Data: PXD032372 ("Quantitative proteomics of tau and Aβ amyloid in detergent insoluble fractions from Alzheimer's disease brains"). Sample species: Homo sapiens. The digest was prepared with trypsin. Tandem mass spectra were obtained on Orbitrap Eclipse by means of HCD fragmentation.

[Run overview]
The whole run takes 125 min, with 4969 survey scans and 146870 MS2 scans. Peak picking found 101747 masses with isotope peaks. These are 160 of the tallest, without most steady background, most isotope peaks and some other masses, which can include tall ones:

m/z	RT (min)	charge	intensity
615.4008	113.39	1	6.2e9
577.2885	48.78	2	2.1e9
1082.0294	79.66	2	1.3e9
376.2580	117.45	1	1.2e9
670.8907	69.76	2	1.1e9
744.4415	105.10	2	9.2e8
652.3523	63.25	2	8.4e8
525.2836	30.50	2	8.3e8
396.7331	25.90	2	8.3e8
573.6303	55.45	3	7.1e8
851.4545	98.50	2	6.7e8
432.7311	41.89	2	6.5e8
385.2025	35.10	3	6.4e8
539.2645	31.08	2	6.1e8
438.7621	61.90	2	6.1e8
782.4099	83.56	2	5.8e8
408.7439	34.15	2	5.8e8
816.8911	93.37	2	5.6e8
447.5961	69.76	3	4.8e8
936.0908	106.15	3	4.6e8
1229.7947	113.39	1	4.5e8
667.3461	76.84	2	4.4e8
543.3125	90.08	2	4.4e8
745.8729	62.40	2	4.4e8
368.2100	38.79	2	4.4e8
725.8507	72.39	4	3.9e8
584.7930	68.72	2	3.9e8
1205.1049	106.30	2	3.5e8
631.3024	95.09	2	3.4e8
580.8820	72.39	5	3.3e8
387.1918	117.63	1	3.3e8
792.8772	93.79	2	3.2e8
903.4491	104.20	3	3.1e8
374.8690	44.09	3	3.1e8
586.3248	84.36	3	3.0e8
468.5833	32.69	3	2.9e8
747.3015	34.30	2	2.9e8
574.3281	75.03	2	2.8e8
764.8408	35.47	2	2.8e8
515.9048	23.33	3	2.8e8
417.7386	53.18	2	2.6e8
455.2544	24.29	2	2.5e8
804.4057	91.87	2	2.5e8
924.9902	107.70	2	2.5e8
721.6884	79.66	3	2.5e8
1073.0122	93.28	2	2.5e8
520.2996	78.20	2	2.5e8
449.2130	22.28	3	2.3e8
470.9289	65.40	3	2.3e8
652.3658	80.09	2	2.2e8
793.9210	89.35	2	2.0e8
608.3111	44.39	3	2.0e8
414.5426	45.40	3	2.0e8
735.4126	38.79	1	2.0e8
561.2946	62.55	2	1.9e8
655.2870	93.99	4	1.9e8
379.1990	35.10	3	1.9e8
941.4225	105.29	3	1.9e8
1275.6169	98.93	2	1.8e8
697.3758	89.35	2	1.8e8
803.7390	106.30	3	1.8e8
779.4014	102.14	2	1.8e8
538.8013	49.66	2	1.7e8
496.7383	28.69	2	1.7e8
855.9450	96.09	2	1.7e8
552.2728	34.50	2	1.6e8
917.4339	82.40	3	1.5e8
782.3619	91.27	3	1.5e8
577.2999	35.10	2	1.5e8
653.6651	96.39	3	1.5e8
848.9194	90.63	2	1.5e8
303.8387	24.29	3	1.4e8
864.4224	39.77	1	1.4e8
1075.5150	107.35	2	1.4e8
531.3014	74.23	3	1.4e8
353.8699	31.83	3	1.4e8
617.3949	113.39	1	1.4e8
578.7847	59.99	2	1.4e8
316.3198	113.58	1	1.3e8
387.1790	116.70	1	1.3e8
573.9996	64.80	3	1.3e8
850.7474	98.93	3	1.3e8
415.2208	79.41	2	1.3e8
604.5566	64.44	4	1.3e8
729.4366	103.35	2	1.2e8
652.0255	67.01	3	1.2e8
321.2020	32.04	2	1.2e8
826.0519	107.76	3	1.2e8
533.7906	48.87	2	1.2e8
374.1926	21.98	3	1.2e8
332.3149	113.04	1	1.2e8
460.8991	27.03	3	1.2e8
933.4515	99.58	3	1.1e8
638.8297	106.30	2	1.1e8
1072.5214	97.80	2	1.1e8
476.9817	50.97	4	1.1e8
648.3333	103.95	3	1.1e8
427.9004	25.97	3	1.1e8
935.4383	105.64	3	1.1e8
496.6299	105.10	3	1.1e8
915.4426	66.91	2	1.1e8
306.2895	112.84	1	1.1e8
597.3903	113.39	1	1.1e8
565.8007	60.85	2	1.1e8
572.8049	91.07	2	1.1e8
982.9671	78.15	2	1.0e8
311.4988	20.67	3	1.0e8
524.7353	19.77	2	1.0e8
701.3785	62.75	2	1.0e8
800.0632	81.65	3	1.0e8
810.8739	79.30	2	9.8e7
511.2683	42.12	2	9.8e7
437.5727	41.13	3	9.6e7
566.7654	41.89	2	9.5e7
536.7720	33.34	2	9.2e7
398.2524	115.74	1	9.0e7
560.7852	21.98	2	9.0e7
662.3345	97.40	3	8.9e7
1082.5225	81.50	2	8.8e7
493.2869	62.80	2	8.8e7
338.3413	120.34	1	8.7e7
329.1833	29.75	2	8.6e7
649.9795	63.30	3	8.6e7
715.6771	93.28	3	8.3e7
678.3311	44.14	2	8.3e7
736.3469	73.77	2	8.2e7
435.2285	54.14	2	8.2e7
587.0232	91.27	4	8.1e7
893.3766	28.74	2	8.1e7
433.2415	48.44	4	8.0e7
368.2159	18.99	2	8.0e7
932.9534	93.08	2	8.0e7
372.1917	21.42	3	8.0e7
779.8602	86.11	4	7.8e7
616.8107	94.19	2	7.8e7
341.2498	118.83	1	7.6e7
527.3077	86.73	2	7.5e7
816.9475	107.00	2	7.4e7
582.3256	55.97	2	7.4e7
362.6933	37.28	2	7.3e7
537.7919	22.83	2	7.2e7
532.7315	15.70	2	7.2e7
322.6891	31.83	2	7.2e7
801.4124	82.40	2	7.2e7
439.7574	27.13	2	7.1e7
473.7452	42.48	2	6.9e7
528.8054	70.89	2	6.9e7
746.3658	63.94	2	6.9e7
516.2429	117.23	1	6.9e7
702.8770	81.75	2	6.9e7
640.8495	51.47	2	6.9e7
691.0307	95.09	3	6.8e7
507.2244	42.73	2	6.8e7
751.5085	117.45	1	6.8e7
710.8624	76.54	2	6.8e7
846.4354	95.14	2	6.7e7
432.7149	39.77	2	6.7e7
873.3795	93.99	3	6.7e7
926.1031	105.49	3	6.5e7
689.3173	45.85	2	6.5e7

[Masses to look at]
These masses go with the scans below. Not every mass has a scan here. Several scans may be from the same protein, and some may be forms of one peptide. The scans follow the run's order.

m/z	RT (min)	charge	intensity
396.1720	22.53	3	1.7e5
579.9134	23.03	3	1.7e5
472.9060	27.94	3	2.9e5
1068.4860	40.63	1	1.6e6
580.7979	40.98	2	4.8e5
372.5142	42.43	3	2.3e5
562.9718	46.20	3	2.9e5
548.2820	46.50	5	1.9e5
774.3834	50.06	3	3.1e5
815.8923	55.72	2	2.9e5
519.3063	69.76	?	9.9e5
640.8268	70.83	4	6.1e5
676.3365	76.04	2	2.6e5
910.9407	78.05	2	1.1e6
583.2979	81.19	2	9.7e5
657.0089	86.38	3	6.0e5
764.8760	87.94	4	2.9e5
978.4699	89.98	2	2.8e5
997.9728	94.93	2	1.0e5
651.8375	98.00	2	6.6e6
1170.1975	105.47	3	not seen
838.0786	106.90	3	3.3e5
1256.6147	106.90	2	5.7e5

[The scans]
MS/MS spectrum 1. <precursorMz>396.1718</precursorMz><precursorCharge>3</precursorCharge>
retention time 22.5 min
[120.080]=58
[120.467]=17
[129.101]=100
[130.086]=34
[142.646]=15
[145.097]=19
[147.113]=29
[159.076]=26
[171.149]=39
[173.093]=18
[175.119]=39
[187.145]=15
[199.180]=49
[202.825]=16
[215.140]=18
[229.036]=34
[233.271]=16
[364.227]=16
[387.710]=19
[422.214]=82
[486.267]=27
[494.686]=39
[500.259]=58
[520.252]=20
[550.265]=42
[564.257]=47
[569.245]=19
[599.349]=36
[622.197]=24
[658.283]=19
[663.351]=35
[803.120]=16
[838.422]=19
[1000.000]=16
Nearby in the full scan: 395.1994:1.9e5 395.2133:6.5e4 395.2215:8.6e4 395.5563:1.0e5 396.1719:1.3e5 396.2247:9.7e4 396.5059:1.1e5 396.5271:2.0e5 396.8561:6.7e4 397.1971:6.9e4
Assignments: no assignments
Possible identities: no confident match

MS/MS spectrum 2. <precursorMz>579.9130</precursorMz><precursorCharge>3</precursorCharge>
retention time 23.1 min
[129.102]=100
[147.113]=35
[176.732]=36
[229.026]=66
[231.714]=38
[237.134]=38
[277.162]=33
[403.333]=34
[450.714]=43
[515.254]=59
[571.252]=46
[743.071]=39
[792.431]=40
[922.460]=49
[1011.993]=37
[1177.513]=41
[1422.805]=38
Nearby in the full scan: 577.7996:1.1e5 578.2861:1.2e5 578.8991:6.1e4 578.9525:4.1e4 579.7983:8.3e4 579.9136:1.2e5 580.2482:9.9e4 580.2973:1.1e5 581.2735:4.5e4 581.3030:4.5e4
Assignments: no assignments
Possible identities: no reliable match

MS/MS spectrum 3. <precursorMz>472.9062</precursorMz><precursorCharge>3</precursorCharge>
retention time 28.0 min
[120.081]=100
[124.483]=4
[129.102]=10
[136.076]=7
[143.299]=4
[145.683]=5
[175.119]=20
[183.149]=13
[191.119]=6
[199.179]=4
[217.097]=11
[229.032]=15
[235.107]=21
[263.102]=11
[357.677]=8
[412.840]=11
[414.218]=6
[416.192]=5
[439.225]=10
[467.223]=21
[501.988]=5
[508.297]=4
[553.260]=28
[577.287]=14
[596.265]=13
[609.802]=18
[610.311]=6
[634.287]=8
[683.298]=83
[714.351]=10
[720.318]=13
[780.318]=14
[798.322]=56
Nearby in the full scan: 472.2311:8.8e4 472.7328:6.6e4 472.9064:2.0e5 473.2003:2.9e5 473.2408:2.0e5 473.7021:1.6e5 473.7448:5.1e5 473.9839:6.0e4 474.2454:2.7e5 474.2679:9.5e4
Assignments: 136.076 (imm. Y); 175.119 (y1); 357.677 (y5++); 414.218 (y6++); 439.225 (y10+++); 467.223 (p-NH3+++); 553.260 (y8++); 577.287 (y4); 609.802 (y9++); 714.351 (y5)
Possible identities: {"TPIYDLHC[Carbamidomethyl]NKR": 0.99}

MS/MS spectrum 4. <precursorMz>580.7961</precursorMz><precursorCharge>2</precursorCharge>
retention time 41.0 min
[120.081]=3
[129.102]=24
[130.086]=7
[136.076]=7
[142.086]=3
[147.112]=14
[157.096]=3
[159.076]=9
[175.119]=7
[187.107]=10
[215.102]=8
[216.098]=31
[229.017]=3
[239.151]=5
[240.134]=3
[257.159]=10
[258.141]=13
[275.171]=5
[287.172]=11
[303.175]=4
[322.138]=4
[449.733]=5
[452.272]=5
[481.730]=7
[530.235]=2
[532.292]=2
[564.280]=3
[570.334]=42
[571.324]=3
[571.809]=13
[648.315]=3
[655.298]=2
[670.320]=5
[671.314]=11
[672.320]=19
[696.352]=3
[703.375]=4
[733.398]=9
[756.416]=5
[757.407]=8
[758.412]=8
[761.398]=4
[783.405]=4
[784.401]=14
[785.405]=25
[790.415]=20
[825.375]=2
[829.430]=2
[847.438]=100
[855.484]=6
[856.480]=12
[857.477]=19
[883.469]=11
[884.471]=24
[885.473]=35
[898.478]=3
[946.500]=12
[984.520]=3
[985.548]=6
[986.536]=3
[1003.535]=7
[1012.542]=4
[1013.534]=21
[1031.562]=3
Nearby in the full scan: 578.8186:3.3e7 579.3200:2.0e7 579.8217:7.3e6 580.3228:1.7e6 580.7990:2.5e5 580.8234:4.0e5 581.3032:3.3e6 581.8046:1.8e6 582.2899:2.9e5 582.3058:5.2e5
Assignments: 175.119 (y1); 187.107 (a2); 215.102 (b2); 303.175 (y2); 703.375 (y6); 790.415 (y7); 829.430 (y8-H2O); 847.438 (y8); 946.500 (y9)
Possible identities: {"DVVGSGTELQR": 0.99}
Looks chimeric with: TGGVGGYPAVGAR/2 at m/z 581.30, with 159.076 (b2); 216.098 (b3); 570.334 (y6); 733.398 (y7); 1003.535 (y11)

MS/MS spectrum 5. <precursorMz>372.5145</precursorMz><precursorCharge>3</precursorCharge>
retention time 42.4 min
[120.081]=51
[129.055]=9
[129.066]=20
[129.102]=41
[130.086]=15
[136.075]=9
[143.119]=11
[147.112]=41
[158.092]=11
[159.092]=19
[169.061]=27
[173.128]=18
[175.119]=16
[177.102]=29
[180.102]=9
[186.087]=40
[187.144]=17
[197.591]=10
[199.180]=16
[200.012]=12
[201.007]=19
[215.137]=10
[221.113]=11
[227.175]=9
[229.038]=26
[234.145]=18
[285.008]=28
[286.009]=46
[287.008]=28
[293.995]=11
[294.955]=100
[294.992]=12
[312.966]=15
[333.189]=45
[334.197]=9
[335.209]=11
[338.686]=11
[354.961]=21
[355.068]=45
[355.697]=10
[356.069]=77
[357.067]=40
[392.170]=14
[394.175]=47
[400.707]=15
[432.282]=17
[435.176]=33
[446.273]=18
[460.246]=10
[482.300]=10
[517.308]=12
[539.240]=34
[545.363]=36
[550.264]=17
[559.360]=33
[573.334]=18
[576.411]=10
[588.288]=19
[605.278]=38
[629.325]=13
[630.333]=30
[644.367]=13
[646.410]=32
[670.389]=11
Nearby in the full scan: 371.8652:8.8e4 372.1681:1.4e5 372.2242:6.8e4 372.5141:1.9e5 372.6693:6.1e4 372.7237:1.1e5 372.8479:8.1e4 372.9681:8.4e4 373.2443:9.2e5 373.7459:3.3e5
Assignments: 129.102 (y1-H2O); 130.086 (y1-NH3); 147.112 (y1); 159.092 (imm. W); 197.591 (y3++); 234.145 (y2); 394.175 (y3); 400.707 (y7++); 435.176 (b3-H2O); 550.264 (y5); 605.278 (b5-H2O)
Possible identities: {"EWHIGVC[Carbamidomethyl]SK": 0.98}

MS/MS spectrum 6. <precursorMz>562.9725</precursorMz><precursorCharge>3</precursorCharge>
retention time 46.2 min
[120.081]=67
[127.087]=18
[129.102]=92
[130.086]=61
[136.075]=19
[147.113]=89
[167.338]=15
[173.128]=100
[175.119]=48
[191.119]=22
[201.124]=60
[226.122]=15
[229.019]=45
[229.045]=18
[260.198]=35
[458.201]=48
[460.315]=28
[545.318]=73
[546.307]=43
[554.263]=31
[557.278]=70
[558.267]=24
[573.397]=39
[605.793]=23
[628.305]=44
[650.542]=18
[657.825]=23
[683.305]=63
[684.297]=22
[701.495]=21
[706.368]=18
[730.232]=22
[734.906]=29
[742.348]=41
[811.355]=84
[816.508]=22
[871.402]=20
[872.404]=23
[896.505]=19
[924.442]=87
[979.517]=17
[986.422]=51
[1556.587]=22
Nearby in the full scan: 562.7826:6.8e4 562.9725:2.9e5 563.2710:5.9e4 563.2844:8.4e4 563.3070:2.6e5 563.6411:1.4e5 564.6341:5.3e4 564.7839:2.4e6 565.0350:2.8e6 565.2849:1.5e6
Assignments: 129.102 (y1-H2O); 130.086 (y1-NH3); 147.113 (y1); 260.198 (y2); 458.201 (b4); 460.315 (y4); 557.278 (b5); 573.397 (y5); 605.793 (b11-NH3++); 628.305 (b6); 657.825 (b12++); 701.495 (y6); 742.348 (b7); 816.508 (y7); 871.402 (b8); 986.422 (b9)
Possible identities: {"ERGDVANEDKLSLLK": 0.99}

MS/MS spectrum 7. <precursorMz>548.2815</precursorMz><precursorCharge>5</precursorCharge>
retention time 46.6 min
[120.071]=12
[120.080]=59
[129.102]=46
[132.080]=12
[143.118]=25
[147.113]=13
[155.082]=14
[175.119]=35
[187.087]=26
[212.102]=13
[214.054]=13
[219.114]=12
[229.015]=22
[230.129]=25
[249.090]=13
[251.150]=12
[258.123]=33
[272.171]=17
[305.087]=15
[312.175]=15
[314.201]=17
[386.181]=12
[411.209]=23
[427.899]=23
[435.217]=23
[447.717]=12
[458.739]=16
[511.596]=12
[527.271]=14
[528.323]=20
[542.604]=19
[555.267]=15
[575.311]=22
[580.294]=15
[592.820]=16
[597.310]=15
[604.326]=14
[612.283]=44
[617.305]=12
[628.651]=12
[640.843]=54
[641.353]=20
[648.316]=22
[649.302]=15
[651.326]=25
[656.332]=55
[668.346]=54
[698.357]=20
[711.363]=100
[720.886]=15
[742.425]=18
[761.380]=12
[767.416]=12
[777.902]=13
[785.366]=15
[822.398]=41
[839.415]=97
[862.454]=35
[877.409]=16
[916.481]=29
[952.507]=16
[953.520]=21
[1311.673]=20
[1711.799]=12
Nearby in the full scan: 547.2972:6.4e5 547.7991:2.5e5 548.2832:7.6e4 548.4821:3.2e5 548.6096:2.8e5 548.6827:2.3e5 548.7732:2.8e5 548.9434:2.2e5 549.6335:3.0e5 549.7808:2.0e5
Assignments: 120.080 (imm. F); 175.119 (y1); 272.171 (y2); 314.201 (y5++); 528.323 (y4); 575.311 (y16+++); 580.294 (b5-NH3); 597.310 (b5); 628.651 (y17+++); 651.326 (b6-NH3); 656.332 (y12++); 668.346 (b6); 742.425 (y6); 767.416 (b7); 862.454 (y16++); 1311.673 (y12)
Possible identities: {"QIHFAAVSC[Carbamidomethyl]GLNKPGTENADVQKPR": 0.90}

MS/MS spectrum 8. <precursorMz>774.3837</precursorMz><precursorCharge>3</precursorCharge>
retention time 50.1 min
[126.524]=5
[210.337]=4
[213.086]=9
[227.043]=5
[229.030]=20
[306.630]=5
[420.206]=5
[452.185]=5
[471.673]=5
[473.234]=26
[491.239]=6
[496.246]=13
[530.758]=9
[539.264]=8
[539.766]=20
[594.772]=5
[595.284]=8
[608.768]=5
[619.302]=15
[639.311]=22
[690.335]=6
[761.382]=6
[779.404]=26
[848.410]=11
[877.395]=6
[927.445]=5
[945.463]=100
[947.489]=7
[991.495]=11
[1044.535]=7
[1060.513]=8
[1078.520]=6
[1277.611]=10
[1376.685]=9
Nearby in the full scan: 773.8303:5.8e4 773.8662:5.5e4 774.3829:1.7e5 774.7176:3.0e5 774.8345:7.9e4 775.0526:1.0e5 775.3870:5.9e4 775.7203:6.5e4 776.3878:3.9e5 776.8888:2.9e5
Assignments: 213.086 (internal PD); 420.206 (y4); 473.234 (y11++); 491.239 (y5); 496.246 (b9++); 530.758 (b10-H2O++); 539.766 (b10++); 595.284 (b11-NH3++); 619.302 (y7); 639.311 (b12++); 690.335 (y8); 761.382 (y9); 779.404 (b7); 848.410 (y10); 927.445 (y11-H2O); 945.463 (y11); 991.495 (b9); 1044.535 (y12); 1060.513 (b10-H2O); 1078.520 (b10); 1277.611 (b12); 1376.685 (b13)
Possible identities: {"LTIHAENPDSQAVPSAAGAASGEK": 0.90}

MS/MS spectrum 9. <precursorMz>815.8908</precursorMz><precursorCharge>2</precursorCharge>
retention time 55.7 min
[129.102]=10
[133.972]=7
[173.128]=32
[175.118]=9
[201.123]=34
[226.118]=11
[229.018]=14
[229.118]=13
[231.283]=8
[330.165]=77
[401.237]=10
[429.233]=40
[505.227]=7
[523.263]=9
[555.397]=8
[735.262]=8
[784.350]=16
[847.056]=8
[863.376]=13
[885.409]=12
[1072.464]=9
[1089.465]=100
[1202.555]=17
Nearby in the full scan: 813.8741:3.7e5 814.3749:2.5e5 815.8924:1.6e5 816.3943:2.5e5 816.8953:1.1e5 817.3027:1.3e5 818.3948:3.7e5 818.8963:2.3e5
Assignments: 173.128 (a2); 201.123 (b2); 229.118 (internal EV); 330.165 (b3); 401.237 (a4); 429.233 (b4); 863.376 (y8); 1089.465 (y10); 1202.555 (y11)
Possible identities: {"SLEVIPEKANDETGE": 0.90}

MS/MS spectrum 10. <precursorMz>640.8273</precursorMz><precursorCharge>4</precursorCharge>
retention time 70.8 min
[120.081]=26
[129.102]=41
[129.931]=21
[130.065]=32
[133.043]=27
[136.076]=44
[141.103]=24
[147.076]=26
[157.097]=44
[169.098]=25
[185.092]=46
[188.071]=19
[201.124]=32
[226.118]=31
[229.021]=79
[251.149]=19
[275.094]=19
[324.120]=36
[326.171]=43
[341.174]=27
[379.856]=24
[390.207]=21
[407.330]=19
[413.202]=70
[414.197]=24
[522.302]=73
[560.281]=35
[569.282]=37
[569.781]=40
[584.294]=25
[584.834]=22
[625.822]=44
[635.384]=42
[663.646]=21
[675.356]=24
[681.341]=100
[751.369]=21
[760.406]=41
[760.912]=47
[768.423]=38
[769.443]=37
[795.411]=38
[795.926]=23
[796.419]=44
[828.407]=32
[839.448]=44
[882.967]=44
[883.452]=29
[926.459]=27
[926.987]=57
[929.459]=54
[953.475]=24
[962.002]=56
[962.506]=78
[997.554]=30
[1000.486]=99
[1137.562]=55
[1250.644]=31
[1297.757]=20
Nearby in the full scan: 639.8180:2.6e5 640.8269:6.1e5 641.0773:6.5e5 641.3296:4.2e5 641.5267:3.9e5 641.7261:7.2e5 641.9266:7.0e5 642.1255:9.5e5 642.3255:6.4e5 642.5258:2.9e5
Assignments: 120.081 (imm. F); 157.097 (a2); 185.092 (b2); 226.118 (internal PQ); 251.149 (internal LH); 326.171 (internal PLD); 341.174 (y6++); 379.856 (y10+++); 390.207 (y3); 413.202 (b4); 560.281 (y10-H2O++); 569.282 (y10++); 569.781 (y10++ isotope); 584.294 (y5); 625.822 (y11++); 675.356 (y12++); 681.341 (y6); 760.406 (y14++); 760.912 (y14++ isotope); 795.926 (y15++); 828.407 (y7); 839.448 (y16++); 882.967 (y17++); 926.459 (y18++); 929.459 (y8); 953.475 (y19-NH3++); 962.002 (y19++); 962.506 (y19++ isotope); 1000.486 (y9); 1137.562 (y10); 1250.644 (y11)
Possible identities: {"SPLDPQASSSAGLVLHATFPGHSQR": 0.99}

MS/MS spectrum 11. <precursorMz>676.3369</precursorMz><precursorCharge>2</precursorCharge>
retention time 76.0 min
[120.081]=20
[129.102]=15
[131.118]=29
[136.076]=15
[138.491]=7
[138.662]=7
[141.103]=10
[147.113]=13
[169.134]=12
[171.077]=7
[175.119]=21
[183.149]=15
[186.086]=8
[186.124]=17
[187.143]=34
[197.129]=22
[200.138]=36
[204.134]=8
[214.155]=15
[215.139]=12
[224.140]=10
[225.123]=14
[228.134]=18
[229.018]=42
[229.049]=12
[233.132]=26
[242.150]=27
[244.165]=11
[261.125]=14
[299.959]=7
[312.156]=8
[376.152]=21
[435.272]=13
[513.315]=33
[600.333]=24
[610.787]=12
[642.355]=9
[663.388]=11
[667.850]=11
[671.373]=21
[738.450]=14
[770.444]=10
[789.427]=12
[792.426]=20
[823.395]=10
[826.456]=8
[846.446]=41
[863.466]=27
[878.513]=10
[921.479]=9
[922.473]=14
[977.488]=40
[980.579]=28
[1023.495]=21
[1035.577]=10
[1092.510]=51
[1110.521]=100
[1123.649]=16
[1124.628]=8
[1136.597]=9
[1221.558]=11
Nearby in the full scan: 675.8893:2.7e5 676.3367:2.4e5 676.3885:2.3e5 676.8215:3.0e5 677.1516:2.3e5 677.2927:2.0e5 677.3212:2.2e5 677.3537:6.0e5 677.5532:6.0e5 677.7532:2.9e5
Assignments: 120.081 (imm. F); 175.119 (y1); 214.155 (a2); 224.140 (b2-H2O); 225.123 (b2-NH3); 242.150 (b2); 312.156 (b3-NH3); 435.272 (y3); 610.787 (y10-H2O++); 663.388 (y5); 792.426 (y6); 863.466 (y7); 1023.495 (y8); 1092.510 (y9-H2O); 1110.521 (y9); 1221.558 (y10-NH3)
Possible identities: {"LQSC[Carbamidomethyl]AEIDLFR": 0.99}

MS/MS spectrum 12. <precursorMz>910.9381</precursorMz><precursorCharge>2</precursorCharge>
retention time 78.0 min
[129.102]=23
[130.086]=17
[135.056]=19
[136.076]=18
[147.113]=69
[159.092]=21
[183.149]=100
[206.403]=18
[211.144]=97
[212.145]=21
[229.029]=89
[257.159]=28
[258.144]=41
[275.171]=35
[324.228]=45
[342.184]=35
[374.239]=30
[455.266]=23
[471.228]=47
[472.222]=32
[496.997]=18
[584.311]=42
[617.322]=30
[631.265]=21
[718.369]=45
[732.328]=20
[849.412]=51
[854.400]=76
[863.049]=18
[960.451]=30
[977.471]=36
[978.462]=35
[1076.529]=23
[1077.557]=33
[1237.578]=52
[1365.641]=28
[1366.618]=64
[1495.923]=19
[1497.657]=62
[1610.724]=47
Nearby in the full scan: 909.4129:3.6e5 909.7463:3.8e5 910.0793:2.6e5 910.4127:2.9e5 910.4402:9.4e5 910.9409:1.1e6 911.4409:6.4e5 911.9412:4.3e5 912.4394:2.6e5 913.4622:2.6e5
Assignments: 129.102 (y1-H2O); 130.086 (y1-NH3); 147.113 (y1); 183.149 (a2); 211.144 (b2); 212.145 (b2 isotope); 257.159 (y2-H2O); 258.144 (y2-NH3); 275.171 (y2); 324.228 (b3); 342.184 (internal PLM); 374.239 (y3); 455.266 (b4); 471.228 (internal PLME); 584.311 (b5); 617.322 (y5); 718.369 (y6); 849.412 (y7); 854.400 (y14++); 960.451 (y8-H2O); 978.462 (y8); 1237.578 (y10); 1366.618 (y11); 1497.657 (y12); 1610.724 (y13)
Possible identities: {"LPLMEC[Carbamidomethyl]VQ[Deamidated]MTQDVQK": 0.70, "none of these": 0.30}

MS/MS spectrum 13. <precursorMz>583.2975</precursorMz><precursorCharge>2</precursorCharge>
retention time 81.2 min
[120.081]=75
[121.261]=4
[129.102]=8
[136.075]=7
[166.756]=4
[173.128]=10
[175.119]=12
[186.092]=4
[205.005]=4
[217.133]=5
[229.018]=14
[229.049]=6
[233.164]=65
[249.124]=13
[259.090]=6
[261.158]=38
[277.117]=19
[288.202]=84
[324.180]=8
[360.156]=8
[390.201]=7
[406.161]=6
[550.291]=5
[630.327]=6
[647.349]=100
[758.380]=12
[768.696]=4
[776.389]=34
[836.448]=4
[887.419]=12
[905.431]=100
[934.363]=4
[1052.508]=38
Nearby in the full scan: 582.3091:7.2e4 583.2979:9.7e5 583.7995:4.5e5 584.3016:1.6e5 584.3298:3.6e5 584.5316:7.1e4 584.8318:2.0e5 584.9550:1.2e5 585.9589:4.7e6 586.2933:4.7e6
Assignments: 120.081 (imm. F); 175.119 (y1); 233.164 (a2); 249.124 (internal FE-CO); 259.090 (internal EE); 261.158 (b2); 277.117 (internal FE); 288.202 (y2); 324.180 (y5++); 360.156 (internal PFD); 390.201 (b3); 406.161 (internal FEE); 550.291 (y4); 630.327 (y5-NH3); 647.349 (y5); 758.380 (y6-H2O); 776.389 (y6); 887.419 (y7-H2O); 905.431 (y7); 1052.508 (y8)
Possible identities: {"IFEEPFDIR": 0.99}

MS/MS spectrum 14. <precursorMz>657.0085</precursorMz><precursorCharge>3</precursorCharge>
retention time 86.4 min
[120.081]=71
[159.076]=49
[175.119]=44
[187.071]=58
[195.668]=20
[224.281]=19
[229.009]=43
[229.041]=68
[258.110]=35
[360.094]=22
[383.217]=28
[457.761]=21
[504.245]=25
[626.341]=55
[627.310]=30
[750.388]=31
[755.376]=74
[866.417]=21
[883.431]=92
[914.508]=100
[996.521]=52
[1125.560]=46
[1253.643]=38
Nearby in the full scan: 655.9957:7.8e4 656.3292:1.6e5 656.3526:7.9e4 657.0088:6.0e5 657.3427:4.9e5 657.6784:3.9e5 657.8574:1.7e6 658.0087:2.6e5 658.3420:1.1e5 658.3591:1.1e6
Assignments: 120.081 (imm. F); 159.076 (a2); 175.119 (y1); 187.071 (b2); 258.110 (internal QE); 383.217 (y3); 504.245 (internal FVQE); 626.341 (y6); 627.310 (y11++); 750.388 (y13++); 755.376 (y7); 866.417 (y8-NH3); 883.431 (y8); 996.521 (y9); 1125.560 (y10); 1253.643 (y11)
Possible identities: {"GELGIFVQEIQEGSVAHR": 0.99}

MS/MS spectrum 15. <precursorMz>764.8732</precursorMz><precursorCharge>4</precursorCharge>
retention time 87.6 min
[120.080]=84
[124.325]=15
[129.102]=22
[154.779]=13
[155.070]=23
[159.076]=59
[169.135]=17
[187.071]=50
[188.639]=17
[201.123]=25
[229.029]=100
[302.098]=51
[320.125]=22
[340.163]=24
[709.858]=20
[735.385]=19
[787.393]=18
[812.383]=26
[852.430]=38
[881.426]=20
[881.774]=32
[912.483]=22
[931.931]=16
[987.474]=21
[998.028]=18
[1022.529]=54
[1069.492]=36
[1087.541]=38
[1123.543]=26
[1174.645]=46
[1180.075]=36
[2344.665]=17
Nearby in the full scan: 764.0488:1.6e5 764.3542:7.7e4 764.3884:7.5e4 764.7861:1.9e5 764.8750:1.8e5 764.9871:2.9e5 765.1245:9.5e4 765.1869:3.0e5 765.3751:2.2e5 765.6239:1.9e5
Assignments: 120.080 (imm. F); 159.076 (a2); 187.071 (b2); 201.123 (internal LS); 302.098 (b3); 812.383 (b8); 852.430 (y22+++); 881.426 (y23+++); 987.474 (y16++); 1069.492 (y9); 1087.541 (y18++); 1180.075 (y20++)
Possible identities: {"DADLSPVNASIIKENYEKDEDFLSSTR": 0.90}

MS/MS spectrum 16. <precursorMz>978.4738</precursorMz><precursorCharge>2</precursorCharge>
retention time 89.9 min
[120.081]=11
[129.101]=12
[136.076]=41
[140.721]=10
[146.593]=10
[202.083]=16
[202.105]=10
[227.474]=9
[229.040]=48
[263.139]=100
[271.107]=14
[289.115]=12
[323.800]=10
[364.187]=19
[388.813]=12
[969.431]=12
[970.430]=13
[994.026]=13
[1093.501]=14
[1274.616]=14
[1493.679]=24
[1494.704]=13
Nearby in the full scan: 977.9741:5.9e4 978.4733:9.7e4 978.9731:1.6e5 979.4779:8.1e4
Assignments: 120.081 (imm. F); 202.083 (b2); 263.139 (y2); 271.107 (b3-H2O); 289.115 (b3); 364.187 (y3); 1493.679 (b14)
Possible identities: {"NSSLPSEQHGDDLIVTPF": 0.90}

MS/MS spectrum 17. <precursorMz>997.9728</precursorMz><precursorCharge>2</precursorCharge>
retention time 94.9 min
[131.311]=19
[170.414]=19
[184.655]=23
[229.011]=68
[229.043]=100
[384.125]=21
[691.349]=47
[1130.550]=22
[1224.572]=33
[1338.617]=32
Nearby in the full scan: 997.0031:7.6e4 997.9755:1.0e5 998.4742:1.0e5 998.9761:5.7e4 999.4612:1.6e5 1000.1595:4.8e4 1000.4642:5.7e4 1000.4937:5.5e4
Assignments: 691.349 (y7); 1224.572 (y12); 1338.617 (y13)
Possible identities: {"GQMLGLGNPSFSDPFTGGGR": 0.60, "none of these": 0.40}

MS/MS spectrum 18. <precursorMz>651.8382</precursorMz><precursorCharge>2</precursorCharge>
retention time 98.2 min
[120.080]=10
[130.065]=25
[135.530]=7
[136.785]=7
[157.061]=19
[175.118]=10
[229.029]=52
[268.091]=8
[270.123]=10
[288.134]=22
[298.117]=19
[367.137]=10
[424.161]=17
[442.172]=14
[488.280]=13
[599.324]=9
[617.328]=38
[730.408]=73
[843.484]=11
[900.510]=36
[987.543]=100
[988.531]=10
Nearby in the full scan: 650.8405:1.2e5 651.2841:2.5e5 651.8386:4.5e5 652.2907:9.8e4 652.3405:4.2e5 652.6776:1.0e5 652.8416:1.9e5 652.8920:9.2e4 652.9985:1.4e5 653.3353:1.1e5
Assignments: 175.118 (y1); 288.134 (a2); 298.117 (b2-H2O); 442.172 (b4-H2O); 488.280 (y4); 617.328 (y5); 730.408 (y6); 843.484 (y7); 900.510 (y8); 987.543 (y9)
Possible identities: {"EWSGLLEELAR": 0.99}

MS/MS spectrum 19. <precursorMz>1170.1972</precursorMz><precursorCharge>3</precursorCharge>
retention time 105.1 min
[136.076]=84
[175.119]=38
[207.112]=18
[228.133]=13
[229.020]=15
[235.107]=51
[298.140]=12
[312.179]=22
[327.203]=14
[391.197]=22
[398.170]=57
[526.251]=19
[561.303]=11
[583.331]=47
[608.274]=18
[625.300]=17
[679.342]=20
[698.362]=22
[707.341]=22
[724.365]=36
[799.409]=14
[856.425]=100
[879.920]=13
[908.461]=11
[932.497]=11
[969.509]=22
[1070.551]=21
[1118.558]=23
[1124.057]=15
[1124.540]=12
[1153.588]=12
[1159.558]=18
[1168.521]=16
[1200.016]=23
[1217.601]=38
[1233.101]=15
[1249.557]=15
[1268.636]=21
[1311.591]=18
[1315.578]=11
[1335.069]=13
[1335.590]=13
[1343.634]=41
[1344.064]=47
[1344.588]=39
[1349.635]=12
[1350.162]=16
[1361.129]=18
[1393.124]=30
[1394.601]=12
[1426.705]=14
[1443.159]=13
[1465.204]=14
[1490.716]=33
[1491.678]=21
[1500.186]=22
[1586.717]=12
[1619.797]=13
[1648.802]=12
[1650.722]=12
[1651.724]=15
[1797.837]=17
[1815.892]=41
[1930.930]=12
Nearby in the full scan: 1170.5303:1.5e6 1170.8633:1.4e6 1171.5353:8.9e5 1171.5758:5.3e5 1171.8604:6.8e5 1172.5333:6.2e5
Assignments: 136.076 (imm. Y); 175.119 (y1); 207.112 (a2); 228.133 (internal LN); 235.107 (b2); 312.179 (y2); 327.203 (internal LNV); 391.197 (y7-H2O++); 398.170 (b3); 583.331 (y5); 608.274 (b5-NH3); 625.300 (b5); 698.362 (y6); 707.341 (b6-NH3); 724.365 (b6); 799.409 (y7); 856.425 (y8); 969.509 (y9); 1070.551 (y10); 1200.016 (y22++); 1217.601 (y11); 1249.557 (y23++); 1315.578 (y12-NH3); 1335.069 (y25-NH3++); 1393.124 (y26++); 1490.716 (y14); 1586.717 (y15-CH4SO); 1650.722 (y15); 1651.724 (y15 isotope)
Possible identities: {"YAYLNVVGMVGSIDNDFC[Carbamidomethyl]GTDM[Oxidation]TIGTDSALHR": 0.99}

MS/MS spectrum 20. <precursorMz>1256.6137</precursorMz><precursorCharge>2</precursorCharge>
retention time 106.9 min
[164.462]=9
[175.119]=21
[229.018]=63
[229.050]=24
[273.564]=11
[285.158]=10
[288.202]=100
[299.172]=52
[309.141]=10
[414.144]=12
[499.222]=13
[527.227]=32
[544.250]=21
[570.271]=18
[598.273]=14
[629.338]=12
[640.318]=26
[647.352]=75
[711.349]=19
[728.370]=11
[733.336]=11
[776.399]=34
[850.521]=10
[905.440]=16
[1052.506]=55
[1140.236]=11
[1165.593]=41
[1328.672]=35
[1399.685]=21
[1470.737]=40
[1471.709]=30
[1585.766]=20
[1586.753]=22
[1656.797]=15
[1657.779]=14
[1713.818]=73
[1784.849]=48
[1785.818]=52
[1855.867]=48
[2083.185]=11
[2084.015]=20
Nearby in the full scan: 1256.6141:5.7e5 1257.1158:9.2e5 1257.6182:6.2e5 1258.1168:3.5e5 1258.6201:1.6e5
Compared with scan 13, the neutral mass is about 1346.63 Da heavier. Shared peaks include scan 13's y1, y2, y5, y6, y7 and y8.
Assignments: 175.119 (y1); 288.202 (y2); 299.172 (b3); 527.227 (b6-NH3); 544.250 (b6); 629.338 (y5-H2O); 640.318 (b7-NH3); 647.352 (y5); 711.349 (b8-NH3); 728.370 (b8); 776.399 (y6); 905.440 (y7); 1052.506 (y8); 1165.593 (y9); 1328.672 (y10); 1399.685 (y11); 1470.737 (y12); 1585.766 (y13); 1656.797 (y14); 1713.818 (y15); 1784.849 (y16); 1855.867 (y17)
Possible identities: {"LANMGGLAAGADAAYIFEEPFDIR": 0.99}

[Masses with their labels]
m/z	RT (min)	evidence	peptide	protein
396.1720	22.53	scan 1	unknown	-
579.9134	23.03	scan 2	unknown	-
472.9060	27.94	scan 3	TPIYDLHC[Carbamidomethyl]NKR	BCAS3
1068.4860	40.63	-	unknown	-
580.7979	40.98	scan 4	DVVGSGTELQR	BCAS3
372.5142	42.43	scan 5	EWHIGVC[Carbamidomethyl]SK	BTN3A3 (or a close relative)
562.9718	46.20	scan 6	ERGDVANEDKLSLLK	MPDZ
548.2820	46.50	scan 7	QIHFAAVSC[Carbamidomethyl]GLNKPGTENADVQKPR	PLCL2
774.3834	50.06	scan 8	LTIHAENPDSQAVPSAAGAASGEK	MPDZ
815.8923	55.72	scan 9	SLEVIPEKANDETGE	PLCL2
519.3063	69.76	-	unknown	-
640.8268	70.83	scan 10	SPLDPQASSSAGLVLHATFPGHSQR	PDE4B
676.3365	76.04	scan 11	LQSC[Carbamidomethyl]AEIDLFR	KLHL26
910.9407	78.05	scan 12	LPLMEC[Carbamidomethyl]VQ[Deamidated]MTQDVQK (uncertain)	PFKP, if the peptide is right
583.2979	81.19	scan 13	IFEEPFDIR	PFKP
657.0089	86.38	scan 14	GELGIFVQEIQEGSVAHR	MPDZ
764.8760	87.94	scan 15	DADLSPVNASIIKENYEKDEDFLSSTR	MPDZ
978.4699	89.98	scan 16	NSSLPSEQHGDDLIVTPF	PDE4B
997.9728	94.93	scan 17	GQMLGLGNPSFSDPFTGGGR (uncertain)	PLAA, if the peptide is right
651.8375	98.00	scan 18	EWSGLLEELAR	PFKP
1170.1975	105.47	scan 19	YAYLNVVGMVGSIDNDFC[Carbamidomethyl]GTDM[Oxidation]TIGTDSALHR	PFKP
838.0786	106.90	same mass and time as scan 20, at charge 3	LANMGGLAAGADAAYIFEEPFDIR	PFKP
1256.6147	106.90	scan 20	LANMGGLAAGADAAYIFEEPFDIR	PFKP

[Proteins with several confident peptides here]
- Scans 3 and 4: 2 peptides of BCAS3 microtubule associated cell migration factor (BCAS3, Q9H6U6). These scans cover residues 185-195 and 873-883 of its 928 residues.
- Scans 6, 8, 14 and 15: 4 peptides of Multiple PDZ domain protein (MPDZ, O75970). These scans cover residues 23-37, 161-178, 479-505 and 1558-1581 of its 2070 residues.
- Scans 7 and 9: 2 peptides of Inactive phospholipase C-like protein 2 (PLCL2, Q9UPR0). These scans cover residues 1087-1111 and 1113-1127 of its 1127 residues.
- Scans 10 and 16: 2 peptides of 3',5'-cyclic-AMP phosphodiesterase 4B (PDE4B, Q07343). These scans cover residues 106-130 and 152-169 of its 736 residues.
- Scans 13, 18, 19 and 20: 4 peptides of ATP-dependent 6-phosphofructokinase, platelet type (PFKP, Q01813). These scans cover residues 140-150, 162-193 and 590-613 of its 784 residues. Scan 12 may belong here too.